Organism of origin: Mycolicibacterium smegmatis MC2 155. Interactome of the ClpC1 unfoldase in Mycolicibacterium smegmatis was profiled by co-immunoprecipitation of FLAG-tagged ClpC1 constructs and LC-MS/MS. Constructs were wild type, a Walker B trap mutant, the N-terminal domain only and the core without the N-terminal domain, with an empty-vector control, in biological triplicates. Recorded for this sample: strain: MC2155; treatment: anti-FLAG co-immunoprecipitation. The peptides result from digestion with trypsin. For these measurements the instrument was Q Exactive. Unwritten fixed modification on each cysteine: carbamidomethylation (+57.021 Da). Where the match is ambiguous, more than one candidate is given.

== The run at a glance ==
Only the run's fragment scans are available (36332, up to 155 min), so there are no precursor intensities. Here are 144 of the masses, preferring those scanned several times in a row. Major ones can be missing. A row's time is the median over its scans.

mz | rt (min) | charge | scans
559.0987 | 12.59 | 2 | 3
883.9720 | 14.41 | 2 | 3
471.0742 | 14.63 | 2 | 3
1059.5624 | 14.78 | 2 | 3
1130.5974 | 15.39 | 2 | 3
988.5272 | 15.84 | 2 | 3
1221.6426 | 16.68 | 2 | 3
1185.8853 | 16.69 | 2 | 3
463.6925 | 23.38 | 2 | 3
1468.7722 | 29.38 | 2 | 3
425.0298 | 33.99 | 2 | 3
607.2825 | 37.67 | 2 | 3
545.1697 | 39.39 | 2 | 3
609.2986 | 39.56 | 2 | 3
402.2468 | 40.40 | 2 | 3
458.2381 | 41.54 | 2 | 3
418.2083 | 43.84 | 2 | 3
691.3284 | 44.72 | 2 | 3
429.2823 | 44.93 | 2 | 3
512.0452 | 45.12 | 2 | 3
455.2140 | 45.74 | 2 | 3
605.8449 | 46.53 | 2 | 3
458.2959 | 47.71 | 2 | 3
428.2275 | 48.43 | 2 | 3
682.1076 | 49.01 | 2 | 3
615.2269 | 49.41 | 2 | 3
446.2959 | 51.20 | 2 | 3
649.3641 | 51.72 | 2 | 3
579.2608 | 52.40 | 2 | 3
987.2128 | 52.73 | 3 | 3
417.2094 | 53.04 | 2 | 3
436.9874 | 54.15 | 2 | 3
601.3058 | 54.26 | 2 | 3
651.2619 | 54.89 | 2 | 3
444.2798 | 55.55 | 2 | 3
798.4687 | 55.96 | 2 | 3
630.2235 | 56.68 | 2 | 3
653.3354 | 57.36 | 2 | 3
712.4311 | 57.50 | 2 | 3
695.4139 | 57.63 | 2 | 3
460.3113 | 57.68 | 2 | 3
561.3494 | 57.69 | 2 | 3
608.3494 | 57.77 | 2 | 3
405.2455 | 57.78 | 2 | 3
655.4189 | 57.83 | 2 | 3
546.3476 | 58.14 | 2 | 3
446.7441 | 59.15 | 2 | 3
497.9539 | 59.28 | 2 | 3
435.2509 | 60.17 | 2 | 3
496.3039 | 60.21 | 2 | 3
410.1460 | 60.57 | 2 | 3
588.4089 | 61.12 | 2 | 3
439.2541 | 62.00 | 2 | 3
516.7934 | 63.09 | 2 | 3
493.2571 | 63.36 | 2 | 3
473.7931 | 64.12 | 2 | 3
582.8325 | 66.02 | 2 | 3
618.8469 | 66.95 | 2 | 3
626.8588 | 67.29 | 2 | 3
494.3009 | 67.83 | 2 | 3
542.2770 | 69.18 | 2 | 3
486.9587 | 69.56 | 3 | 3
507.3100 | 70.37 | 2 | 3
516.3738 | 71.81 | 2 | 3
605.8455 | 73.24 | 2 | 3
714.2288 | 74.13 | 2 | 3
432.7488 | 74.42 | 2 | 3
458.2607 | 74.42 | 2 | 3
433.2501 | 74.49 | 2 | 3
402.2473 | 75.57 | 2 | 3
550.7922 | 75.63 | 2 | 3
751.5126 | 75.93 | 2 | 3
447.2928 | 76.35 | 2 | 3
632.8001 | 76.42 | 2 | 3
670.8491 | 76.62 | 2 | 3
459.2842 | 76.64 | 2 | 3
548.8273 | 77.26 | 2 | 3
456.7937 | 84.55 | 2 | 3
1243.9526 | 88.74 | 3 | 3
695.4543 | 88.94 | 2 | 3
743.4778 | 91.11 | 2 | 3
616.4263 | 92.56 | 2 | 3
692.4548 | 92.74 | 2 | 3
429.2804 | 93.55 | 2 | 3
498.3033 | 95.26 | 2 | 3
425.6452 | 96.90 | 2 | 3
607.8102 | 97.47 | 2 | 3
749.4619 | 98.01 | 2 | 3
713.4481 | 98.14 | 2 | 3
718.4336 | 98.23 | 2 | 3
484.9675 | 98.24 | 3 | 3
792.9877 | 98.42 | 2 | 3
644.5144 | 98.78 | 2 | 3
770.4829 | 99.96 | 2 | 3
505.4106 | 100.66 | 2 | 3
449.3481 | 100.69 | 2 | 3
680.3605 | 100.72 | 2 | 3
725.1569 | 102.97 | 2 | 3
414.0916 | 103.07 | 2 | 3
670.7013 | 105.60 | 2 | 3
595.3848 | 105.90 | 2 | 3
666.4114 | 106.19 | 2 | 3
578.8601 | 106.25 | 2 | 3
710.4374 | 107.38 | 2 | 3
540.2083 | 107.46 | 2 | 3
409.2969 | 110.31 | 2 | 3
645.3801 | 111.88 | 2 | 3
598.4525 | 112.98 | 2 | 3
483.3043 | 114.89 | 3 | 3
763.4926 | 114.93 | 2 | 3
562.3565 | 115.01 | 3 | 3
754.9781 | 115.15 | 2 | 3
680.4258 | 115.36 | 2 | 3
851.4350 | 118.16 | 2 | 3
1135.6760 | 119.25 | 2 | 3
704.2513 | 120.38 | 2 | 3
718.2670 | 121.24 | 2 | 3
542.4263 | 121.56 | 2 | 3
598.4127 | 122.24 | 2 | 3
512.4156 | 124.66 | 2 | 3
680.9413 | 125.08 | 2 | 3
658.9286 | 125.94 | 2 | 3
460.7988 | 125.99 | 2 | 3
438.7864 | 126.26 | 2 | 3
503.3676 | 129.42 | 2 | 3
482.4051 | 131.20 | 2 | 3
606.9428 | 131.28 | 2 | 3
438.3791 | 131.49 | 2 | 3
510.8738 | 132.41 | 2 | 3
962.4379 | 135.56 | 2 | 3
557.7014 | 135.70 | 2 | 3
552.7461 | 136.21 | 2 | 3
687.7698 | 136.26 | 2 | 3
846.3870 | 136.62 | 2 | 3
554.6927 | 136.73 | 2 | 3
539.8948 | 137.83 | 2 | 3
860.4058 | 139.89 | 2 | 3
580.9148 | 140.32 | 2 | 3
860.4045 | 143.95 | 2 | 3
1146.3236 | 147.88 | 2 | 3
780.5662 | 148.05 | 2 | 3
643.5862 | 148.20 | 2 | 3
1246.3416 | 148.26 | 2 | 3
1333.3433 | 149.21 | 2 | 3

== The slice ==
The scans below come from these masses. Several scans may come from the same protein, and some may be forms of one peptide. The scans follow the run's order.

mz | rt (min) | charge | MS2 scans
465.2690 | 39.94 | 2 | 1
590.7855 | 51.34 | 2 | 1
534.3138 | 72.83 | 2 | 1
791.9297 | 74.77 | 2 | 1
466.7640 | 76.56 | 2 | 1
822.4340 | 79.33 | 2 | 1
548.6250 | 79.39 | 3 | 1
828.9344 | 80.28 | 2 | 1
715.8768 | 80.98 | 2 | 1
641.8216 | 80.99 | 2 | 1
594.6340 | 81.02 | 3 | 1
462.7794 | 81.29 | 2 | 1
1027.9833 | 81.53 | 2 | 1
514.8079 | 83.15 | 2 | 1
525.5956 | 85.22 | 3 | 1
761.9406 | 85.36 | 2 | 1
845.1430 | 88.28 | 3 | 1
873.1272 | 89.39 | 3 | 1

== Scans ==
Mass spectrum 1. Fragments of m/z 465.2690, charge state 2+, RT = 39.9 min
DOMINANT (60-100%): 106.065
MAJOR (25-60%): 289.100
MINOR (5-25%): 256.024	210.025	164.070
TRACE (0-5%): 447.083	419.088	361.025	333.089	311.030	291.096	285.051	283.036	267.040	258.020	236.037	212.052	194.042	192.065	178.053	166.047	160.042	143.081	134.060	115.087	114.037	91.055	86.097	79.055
Hits:
1. AAAELVVEK, probability 0.60
From: NADPH-dependent fmn reductase (MSMEG_2800, A0QW43), if the peptide is right
Ion assignments:
86.097	Imm-L/I
115.087	a(2)
143.081	b(2)

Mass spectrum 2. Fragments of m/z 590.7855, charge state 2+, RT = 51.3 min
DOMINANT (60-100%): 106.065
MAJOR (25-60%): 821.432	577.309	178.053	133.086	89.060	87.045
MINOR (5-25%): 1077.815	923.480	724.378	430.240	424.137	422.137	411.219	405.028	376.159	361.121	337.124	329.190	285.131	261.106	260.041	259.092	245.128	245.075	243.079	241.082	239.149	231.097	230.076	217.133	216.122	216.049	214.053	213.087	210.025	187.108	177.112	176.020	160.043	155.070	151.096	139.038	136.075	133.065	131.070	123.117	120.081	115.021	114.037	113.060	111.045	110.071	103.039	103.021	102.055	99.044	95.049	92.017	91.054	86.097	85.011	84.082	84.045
Hits:
1. EETPFFTGPR, probability 0.99
From: Coproheme decarboxylase (chdC, A0QW25)
Ion assignments:
84.045	Imm-E-H2O
102.055	a(1)
120.081	Imm-F
231.097	a(2)
241.082	b(2)-H2O
259.092	b(2)
329.190	y(3)
411.219	y(7) 2+
430.240	y(4)
577.309	y(5)
724.378	y(6)
821.432	y(7)

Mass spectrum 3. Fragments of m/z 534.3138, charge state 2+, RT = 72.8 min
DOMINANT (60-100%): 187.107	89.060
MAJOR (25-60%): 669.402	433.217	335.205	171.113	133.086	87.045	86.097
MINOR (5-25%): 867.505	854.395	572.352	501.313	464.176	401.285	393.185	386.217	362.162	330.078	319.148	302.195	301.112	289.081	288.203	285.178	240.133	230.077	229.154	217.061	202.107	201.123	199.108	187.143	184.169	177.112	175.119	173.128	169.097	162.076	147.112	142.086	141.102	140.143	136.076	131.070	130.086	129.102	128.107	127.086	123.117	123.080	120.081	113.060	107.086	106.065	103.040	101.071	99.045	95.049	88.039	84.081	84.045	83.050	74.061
Hits:
1. VTPTPAALAAR, probability 0.99
From: Shikimate kinase (aroK, A0QWR0)
Ion assignments:
74.061	Imm-T
86.097	Imm-L/I
173.128	a(2)
175.119	y(1)
201.123	b(2)
240.133	int PAA
335.205	y(7) 2+
501.313	y(5)
572.352	y(6)
669.402	y(7)
867.505	y(9)

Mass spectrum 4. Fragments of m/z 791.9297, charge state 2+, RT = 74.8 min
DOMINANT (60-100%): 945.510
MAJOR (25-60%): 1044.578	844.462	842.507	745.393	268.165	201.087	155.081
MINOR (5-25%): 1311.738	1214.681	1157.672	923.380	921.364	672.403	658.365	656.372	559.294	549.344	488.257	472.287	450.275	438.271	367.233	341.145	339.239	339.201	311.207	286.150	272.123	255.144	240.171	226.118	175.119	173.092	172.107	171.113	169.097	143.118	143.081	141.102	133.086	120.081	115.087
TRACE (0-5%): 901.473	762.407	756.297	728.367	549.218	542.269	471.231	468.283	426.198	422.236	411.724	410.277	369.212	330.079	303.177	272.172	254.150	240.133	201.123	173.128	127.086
Hits:
1. AEAPGLVTVSVAGQQR, probability 0.99
From: Large ribosomal subunit protein bL32 (rpmF, A0R3I9)
Ion assignments:
127.086	int PG-CO
141.102	int AP-CO
143.118	int GL-CO
155.081	int PG
169.097	int AP
171.113	int GL
173.092	a(2)
173.128	int VT-CO
175.119	y(1)
201.087	b(2)
201.123	int VT
226.118	int APG
268.165	int PGL
272.123	b(3)
286.150	y(2)-NH3
303.177	y(2)
339.201	int APGL
367.233	int PGLV
426.198	b(5)
468.283	int PGLVT
471.231	y(4)-NH3
488.257	y(4)
542.269	y(5)-NH3
559.294	y(5)
656.372	y(13) 2+
658.365	y(6)
728.367	y(7)-NH3
745.393	y(7)
844.462	y(8)
945.510	y(9)
1044.578	y(10)
1157.672	y(11)
1214.681	y(12)
1311.738	y(13)

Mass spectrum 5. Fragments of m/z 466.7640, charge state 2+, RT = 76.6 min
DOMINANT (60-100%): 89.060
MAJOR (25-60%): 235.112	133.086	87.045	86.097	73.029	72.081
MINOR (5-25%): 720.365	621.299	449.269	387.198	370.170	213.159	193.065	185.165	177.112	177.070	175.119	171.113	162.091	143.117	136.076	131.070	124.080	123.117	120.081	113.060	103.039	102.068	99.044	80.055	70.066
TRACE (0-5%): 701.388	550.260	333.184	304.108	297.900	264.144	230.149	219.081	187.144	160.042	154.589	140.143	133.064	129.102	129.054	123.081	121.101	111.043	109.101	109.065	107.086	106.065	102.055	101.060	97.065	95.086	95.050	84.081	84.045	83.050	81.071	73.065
Hits:
1. VLVAYPDR, probability 0.99
From: Large ribosomal subunit protein uL24 (rplX, A0QSG0)
Ion assignments:
70.066	Imm-P
72.081	Imm-V
86.097	Imm-L/I
136.076	Imm-Y
175.119	y(1)
185.165	a(2)
213.159	b(2)
370.170	y(3)-NH3
387.198	y(3)
550.260	y(4)
621.299	y(5)
720.365	y(6)

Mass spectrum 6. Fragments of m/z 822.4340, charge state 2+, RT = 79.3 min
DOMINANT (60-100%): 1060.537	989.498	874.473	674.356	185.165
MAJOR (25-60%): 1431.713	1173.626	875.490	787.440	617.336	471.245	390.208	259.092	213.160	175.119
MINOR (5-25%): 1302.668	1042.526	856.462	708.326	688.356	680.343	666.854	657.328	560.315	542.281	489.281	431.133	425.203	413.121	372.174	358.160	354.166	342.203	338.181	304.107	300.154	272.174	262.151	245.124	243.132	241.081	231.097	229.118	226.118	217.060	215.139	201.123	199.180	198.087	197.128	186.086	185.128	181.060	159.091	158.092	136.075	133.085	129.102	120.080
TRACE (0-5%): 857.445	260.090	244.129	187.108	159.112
Hits:
1. IVEELADSLGGAVGASR, probability 0.99
From: Electron transfer flavoprotein alpha-subunit (etfA, I7FZT6)
Ion assignments:
158.092	y(1)-NH3
175.119	y(1)
185.128	int LA
185.165	a(2)
186.086	int GGA
201.123	int SL
213.160	b(2)
215.139	int EL-CO
229.118	int VE
231.097	int EE-CO
241.081	int EE-H2O
243.132	int EL
245.124	y(2)-NH3
259.092	int EE
262.151	y(2)
300.154	int LAD
342.203	b(3)
354.166	int EEL-H2O
358.160	int VEE
372.174	int EEL
390.208	y(4)
471.245	b(4)
489.281	y(5)
560.315	y(6)
617.336	y(7)
657.328	y(8)-NH3
674.356	y(8)
787.440	y(9)
856.462	y(10)-H2O
857.445	y(10)-NH3
874.473	y(10)
989.498	y(11)
1042.526	y(12)-H2O
1060.537	y(12)
1173.626	y(13)
1302.668	y(14)
1431.713	y(15)

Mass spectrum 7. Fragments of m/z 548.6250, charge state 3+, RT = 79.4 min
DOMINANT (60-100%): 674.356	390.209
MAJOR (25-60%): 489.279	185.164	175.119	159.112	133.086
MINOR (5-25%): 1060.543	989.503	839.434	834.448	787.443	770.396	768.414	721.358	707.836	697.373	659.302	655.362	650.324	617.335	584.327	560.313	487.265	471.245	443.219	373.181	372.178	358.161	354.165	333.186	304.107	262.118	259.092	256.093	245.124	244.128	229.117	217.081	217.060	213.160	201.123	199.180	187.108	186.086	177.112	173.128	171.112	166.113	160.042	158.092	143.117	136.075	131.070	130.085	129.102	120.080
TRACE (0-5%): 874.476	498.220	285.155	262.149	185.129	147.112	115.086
The same neutral mass as scan 6, at another charge and at about the same time. Shared peaks include scan 6's y(5), y(6), y(7), y(8), y(9), y(10), y(11) and y(12).
Hits:
1. IVEELADSLGGAVGASR, probability 0.99
From: Electron transfer flavoprotein alpha-subunit (etfA, I7FZT6)
Ion assignments:
143.117	int LG-CO
158.092	y(1)-NH3
171.112	int LG
173.128	int SL-CO
175.119	y(1)
185.129	int LA
185.164	a(2)
186.086	int GGA
201.123	int SL
213.160	b(2)
229.117	int VE
245.124	y(2)-NH3
259.092	int EE
262.149	y(2)
285.155	int GGAV
333.186	y(3)
354.165	int EEL-H2O
358.161	int VEE
372.178	int EEL
373.181	y(4)-NH3
390.209	y(4)
471.245	b(4)
489.279	y(5)
560.313	y(6)
584.327	b(5)
617.335	y(7)
655.362	b(6)
674.356	y(8)
707.836	y(15)-NH3 2+
770.396	b(7)
787.443	y(9)
874.476	y(10)
989.503	y(11)
1060.543	y(12)

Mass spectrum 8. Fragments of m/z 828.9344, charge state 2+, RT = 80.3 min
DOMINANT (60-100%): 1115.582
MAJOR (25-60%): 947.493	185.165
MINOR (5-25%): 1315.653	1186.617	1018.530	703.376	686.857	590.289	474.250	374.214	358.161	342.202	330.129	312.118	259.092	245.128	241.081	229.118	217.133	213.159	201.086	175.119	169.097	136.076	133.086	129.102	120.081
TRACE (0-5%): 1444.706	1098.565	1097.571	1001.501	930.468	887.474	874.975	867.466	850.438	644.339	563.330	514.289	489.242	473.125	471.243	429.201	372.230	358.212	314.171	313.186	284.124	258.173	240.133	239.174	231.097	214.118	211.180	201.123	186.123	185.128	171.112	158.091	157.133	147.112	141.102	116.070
Hits:
1. LVEEAPAPFLTDAQR, probability 0.99
From: Biotin-dependent acyl-coenzyme A carboxylase alpha3 subunit (accA3, I7G6G9)
Ion assignments:
120.081	Imm-F
141.102	int AP-CO
158.091	y(1)-NH3
169.097	int AP
175.119	y(1)
185.165	a(2)
201.086	int EA
201.123	int VE-CO
213.159	b(2)
217.133	int PF-CO
229.118	int VE
231.097	int EE-CO
240.133	int APA
241.081	int EE-H2O
245.128	int PF
259.092	int EE
312.118	int EEA-H2O
330.129	int EEA
342.202	b(3)
358.161	int VEE
358.212	int PFL
374.214	y(3)
429.201	int VEEA
471.243	b(4)
474.250	y(8) 2+
489.242	y(4)
590.289	y(5)
703.376	y(6)
850.438	y(7)
930.468	y(8)-NH3
947.493	y(8)
1001.501	y(9)-NH3
1018.530	y(9)
1097.571	y(10)-H2O
1098.565	y(10)-NH3
1115.582	y(10)
1186.617	y(11)
1315.653	y(12)
1444.706	y(13)

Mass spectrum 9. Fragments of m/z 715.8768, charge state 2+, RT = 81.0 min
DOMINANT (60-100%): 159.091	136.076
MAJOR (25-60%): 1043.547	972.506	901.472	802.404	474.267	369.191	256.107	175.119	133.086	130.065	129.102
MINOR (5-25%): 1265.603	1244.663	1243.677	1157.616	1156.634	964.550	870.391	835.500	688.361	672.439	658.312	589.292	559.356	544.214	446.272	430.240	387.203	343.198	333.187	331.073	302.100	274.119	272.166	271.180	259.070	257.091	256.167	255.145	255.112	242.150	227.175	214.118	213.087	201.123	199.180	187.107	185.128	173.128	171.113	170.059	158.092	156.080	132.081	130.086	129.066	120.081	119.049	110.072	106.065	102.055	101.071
Hits:
1. WSLAAVNVDTTPR via the M+1 peak, probability 0.99
From: Thioredoxin (MSMEI_4791, I7GED5)
Ion assignments:
158.092	y(1)-NH3
159.091	Imm-W
171.113	int AV
173.128	int SL-CO
175.119	y(1)
185.128	int LA
201.123	int SL
214.118	int VN
242.150	int AAV
255.145	y(2)-NH3
256.107	b(2)-H2O
256.167	int LAA
274.119	b(2)
343.198	int SLAA
369.191	b(3)-H2O
387.203	b(3)
474.267	y(4)
589.292	y(5)
688.361	y(6)
802.404	y(7)
901.472	y(8)
972.506	y(9)
1043.547	y(10)
1156.634	y(11)
1243.677	y(12)

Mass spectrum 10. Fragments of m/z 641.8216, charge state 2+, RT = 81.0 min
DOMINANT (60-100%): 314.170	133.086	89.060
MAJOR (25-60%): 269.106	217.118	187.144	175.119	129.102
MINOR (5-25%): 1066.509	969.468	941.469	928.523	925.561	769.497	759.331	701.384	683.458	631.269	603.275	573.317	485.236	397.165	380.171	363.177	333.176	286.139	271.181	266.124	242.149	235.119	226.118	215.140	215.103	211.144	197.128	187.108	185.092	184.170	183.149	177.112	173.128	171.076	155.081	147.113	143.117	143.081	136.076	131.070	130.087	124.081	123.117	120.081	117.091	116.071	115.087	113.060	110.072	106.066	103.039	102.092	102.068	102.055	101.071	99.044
Hits:
1. TIADIFATDGEK via the M+2 peak, probability 0.25
From: Shikimate kinase (aroK, A0QWR0), if the peptide is right
Ion assignments:
102.055	Imm-E
120.081	Imm-F
129.102	y(1)-H2O
130.087	y(1)-NH3
147.113	y(1)
187.144	a(2)
197.128	b(2)-H2O
215.140	b(2)
333.176	y(3)
1066.509	y(10)

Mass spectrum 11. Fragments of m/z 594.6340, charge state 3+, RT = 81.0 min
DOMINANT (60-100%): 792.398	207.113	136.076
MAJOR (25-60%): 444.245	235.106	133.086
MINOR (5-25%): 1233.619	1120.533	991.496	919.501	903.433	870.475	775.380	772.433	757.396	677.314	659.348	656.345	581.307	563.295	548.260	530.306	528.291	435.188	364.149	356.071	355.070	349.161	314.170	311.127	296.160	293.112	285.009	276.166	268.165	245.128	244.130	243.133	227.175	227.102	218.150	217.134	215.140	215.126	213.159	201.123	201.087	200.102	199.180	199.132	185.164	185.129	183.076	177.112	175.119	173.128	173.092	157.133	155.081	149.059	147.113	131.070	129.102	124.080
Hits:
1. AYEAILEAQPNHPEAK via the M+1 peak, probability 0.99
From: Thioredoxin (MSMEI_4791, I7GED5)
Ion assignments:
129.102	y(1)-H2O
136.076	Imm-Y
147.113	y(1)
157.133	int AI-CO
173.092	int EA-CO
183.076	int EA-H2O
185.129	int AI
199.180	int IL-CO
200.102	int AQ
201.087	int EA
201.123	y(2)-NH3
207.113	a(2)
215.140	int LE-CO
218.150	y(2)
227.102	int PE
227.175	int IL
235.106	b(2)
243.133	int LE
293.112	int YE
296.160	int EAI-H2O
314.170	int EAI
349.161	int PNH
364.149	b(3)
435.188	b(4)
444.245	y(4)
563.295	y(5)-H2O
581.307	y(5)
775.380	y(7)-NH3
792.398	y(7)
903.433	y(8)-NH3
991.496	y(9)
1120.533	y(10)
1233.619	y(11)

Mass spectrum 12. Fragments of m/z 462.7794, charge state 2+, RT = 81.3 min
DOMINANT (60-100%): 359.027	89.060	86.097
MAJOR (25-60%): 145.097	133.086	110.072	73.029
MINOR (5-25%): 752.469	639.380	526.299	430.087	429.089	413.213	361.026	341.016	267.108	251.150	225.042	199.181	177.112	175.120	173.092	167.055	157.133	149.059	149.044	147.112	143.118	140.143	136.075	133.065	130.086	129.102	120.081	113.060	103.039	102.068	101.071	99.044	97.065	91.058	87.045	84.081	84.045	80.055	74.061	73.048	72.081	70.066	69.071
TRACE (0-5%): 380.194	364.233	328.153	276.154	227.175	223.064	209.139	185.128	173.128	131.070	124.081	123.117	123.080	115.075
Hits:
1. TAIIIHEK, probability 0.99
From: Superoxide dismutase [Cu-Zn] (sodC, A0QQQ1)
Ion assignments:
74.061	a(1)
84.045	Imm-E-H2O
84.081	Imm-K-NH3
86.097	Imm-L/I
110.072	Imm-H
129.102	y(1)-H2O
130.086	y(1)-NH3
145.097	a(2)
147.112	y(1)
173.092	b(2)
276.154	y(2)
364.233	int IIH
380.194	int IHE
413.213	y(3)
526.299	y(4)
639.380	y(5)
752.469	y(6)

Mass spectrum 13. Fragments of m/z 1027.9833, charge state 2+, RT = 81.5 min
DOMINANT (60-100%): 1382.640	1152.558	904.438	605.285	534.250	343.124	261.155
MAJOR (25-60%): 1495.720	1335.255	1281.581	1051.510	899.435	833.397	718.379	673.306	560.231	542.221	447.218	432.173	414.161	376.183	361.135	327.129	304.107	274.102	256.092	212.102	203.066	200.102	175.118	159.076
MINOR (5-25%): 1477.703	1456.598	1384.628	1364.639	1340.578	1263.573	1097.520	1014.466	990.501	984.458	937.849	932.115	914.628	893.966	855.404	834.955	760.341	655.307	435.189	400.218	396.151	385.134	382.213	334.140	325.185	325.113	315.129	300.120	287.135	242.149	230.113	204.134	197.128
Hits:
1. SDASAQLTETFADLASADGGK, probability 0.99
From: Thioredoxin (MSMEI_4791, I7GED5)
Ion assignments:
159.076	int AS
200.102	int AQ
203.066	b(2)
204.134	y(2)
212.102	int ASA-H2O
230.113	int ASA
242.149	int QL
256.092	b(3)-H2O
261.155	y(3)
274.102	b(3)
287.135	int SAQ
334.140	int FAD
343.124	b(4)-H2O
361.135	b(4)
376.183	y(4)
400.218	int SAQL
414.161	b(5)-H2O
432.173	b(5)
435.189	int TFAD
447.218	y(5)
534.250	y(6)
542.221	b(6)-H2O
560.231	b(6)
605.285	y(7)
655.307	b(7)-H2O
673.306	b(7)
718.379	y(8)
833.397	y(9)
904.438	y(10)
984.458	y(20) 2+
1051.510	y(11)
1152.558	y(12)
1263.573	y(13)-H2O
1281.581	y(13)
1364.639	y(14)-H2O
1382.640	y(14)
1477.703	y(15)-H2O
1495.720	y(15)

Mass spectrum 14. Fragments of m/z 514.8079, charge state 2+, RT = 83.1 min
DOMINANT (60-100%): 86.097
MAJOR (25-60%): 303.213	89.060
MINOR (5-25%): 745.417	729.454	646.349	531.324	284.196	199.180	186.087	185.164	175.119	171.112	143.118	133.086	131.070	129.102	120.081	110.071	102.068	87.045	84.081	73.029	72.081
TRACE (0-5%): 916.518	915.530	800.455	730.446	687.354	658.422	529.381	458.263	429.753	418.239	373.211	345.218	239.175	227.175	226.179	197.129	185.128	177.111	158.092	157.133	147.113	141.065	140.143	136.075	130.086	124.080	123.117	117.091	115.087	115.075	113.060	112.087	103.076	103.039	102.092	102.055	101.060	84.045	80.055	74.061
Hits:
1. LGLVDLDKR, probability 0.99
From: Large ribosomal subunit protein bL32 (rpmF, A0R3I9)
Ion assignments:
72.081	Imm-V
84.081	Imm-K-NH3
86.097	Imm-L/I
112.087	Imm-R-NH3
143.118	a(2)
158.092	y(1)-NH3
171.112	b(2)
175.119	y(1)
284.196	b(3)
303.213	y(2)
373.211	y(6) 2+
418.239	y(3)
429.753	y(7) 2+
458.263	y(8) 2+
531.324	y(4)
646.349	y(5)
745.417	y(6)
915.530	y(8)

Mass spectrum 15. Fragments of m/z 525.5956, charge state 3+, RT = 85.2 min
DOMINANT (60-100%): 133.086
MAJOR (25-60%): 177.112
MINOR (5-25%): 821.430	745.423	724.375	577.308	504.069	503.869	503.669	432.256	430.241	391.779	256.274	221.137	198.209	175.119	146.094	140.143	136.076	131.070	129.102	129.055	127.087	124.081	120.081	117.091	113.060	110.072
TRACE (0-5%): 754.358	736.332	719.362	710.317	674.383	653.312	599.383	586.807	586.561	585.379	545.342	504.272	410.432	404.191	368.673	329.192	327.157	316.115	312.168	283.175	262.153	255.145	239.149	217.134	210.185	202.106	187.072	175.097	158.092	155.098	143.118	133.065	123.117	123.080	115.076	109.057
Compared with scan 2, the neutral mass is about 394.21 Da heavier. Recurring here: scan 2's y(3), y(4), y(5), y(6) and y(7). Moved by the same mass: scan 2's b(2) to 653.312 (b(5) here).
Hits:
1. HTREETPFFTGPR, probability 0.99
From: Coproheme decarboxylase (chdC, A0QW25)
Ion assignments:
110.072	Imm-H
120.081	Imm-F
158.092	y(1)-NH3
175.119	y(1)
255.145	y(2)-NH3
312.168	y(3)-NH3
327.157	b(5) 2+
329.192	y(3)
368.673	b(6)-H2O 2+
430.241	y(4)
577.308	y(5)
653.312	b(5)
719.362	y(12) 2+
724.375	y(6)
736.332	b(6)-H2O
754.358	b(6)
821.430	y(7)

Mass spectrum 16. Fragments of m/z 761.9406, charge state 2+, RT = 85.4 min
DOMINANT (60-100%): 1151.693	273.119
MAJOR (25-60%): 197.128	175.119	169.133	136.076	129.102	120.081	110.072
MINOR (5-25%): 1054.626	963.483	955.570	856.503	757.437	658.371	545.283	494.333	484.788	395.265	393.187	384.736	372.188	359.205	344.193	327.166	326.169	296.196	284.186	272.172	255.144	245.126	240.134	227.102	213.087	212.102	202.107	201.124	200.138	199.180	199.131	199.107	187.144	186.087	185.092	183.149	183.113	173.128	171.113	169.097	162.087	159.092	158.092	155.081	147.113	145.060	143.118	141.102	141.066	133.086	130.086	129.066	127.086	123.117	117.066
Hits:
1. SGQVPVVVVLWSPR, probability 0.99
From: Thioredoxin (MSMEI_4791, I7GED5)
Ion assignments:
117.066	a(2)
145.060	b(2)
158.092	y(1)-NH3
159.092	Imm-W
175.119	y(1)
245.126	a(3)
255.144	y(2)-NH3
272.172	y(2)
273.119	b(3)
296.196	int VPV
344.193	a(4)
359.205	y(3)
372.188	b(4)
395.265	int VPVV
494.333	int PVVVV
545.283	y(4)
658.371	y(5)
757.437	y(6)
856.503	y(7)
955.570	y(8)
1151.693	y(10)

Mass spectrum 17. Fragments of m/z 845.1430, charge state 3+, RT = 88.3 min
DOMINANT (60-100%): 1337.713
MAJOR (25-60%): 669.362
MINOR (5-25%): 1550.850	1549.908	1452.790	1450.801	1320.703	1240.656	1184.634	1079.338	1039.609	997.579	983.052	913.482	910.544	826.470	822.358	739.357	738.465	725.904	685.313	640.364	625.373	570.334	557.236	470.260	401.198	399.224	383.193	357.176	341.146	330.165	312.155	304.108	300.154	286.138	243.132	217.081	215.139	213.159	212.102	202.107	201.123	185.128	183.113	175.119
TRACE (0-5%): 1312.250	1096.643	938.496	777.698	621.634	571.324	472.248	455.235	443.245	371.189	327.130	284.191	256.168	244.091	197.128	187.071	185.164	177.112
Hits:
1. LSELAAVDALVIPGGESTAISHLLR via the M+1 peak, probability 0.90
From: Pyridoxal 5'-phosphate synthase subunit PdxT (pdxT, A0QWH0)
Ion assignments:
175.119	y(1)
183.113	b(2)-H2O
185.128	int LA
185.164	int LV-CO
187.071	int DA
201.123	b(2)
212.102	int PGG
213.159	int LV
215.139	int EL-CO
217.081	int SE
243.132	int EL
244.091	int GGE
286.138	int AVD
300.154	int DAL
312.155	b(3)-H2O
330.165	b(3)
341.146	int PGGE
357.176	int AAVD
399.224	int VDAL
443.245	b(4)
625.373	y(5)
669.362	y(13) 2+
725.904	y(14) 2+
738.465	y(6)
910.544	y(8)
997.579	y(9)
1240.656	y(12)
1320.703	y(13)-NH3
1337.713	y(13)
1450.801	y(14)

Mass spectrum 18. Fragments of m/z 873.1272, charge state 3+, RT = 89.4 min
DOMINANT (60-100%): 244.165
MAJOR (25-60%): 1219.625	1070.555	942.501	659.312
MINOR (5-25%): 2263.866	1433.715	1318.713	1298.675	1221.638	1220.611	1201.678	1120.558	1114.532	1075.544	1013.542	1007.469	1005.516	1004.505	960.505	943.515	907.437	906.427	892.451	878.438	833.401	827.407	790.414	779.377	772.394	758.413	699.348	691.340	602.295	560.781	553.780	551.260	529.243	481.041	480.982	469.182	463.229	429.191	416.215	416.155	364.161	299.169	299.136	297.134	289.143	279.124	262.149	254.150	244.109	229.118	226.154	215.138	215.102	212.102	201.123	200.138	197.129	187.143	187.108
Hits:
1. LTGSAPEHVIDVVDLGAGLLGWGDPK via the M+1 peak, probability 0.99
From: NADPH-dependent fmn reductase (MSMEG_2800, A0QW43)
Ion assignments:
187.108	int DV-CO
187.143	a(2)
197.129	b(2)-H2O
201.123	int ID-CO
215.102	int DV
215.138	b(2)
226.154	y(2)-H2O
229.118	int ID
244.109	int GW
244.165	y(2)
254.150	b(3)-H2O
299.169	int LGAG
364.161	int PEH
416.155	int GWGD
416.215	y(4)
463.229	int PEHV
560.781	b(11) 2+
602.295	y(5)
659.312	y(6)
691.340	int PEHVID
772.394	y(7)
892.451	b(9)
942.501	y(9)
1013.542	y(10)
1070.555	y(11)
1120.558	b(11)
1219.625	b(12)
1298.675	y(13)
1318.713	b(13)
1433.715	b(14)

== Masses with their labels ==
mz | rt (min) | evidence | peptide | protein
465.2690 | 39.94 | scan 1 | AAAELVVEK (uncertain) | NADPH-dependent fmn reductase (A0QW43), if the peptide is right
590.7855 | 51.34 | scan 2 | EETPFFTGPR | chdC
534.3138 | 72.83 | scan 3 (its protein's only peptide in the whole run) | VTPTPAALAAR | aroK (rests on one peptide)
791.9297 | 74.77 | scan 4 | AEAPGLVTVSVAGQQR | rpmF
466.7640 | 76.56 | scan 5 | VLVAYPDR | rplX
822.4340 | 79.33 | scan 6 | IVEELADSLGGAVGASR | etfA
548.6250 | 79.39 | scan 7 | IVEELADSLGGAVGASR | etfA
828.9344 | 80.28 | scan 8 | LVEEAPAPFLTDAQR | accA3
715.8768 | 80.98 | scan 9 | WSLAAVNVDTTPR via the M+1 peak | Thioredoxin (I7GED5)
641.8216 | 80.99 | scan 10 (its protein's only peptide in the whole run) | TIADIFATDGEK via the M+2 peak (only a guess) | aroK, if the peptide is right (rests on one peptide)
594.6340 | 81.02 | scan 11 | AYEAILEAQPNHPEAK via the M+1 peak | Thioredoxin (I7GED5)
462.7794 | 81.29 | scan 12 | TAIIIHEK | sodC
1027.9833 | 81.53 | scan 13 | SDASAQLTETFADLASADGGK | Thioredoxin (I7GED5)
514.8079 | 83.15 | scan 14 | LGLVDLDKR | rpmF
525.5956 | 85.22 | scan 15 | HTREETPFFTGPR | chdC
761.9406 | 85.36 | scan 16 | SGQVPVVVVLWSPR | Thioredoxin (I7GED5)
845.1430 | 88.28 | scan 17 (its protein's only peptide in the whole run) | LSELAAVDALVIPGGESTAISHLLR via the M+1 peak | pdxT (rests on one peptide)
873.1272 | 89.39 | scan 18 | LTGSAPEHVIDVVDLGAGLLGWGDPK via the M+1 peak | NADPH-dependent fmn reductase (A0QW43)

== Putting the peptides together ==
- Scans 2 and 15: 2 peptides of Coproheme decarboxylase (chdC, A0QW25). These scans cover residues 208-220 of its 231 residues.
- Scans 4 and 14: 2 peptides of Large ribosomal subunit protein bL32 (rpmF, A0R3I9). These scans cover residues 22-37 and 49-57 of its 57 residues.
- Scans 9, 11, 13 and 16: 4 peptides of Thioredoxin (MSMEI_4791, I7GED5). These scans cover residues 55-102 and 183-198 of its 296 residues.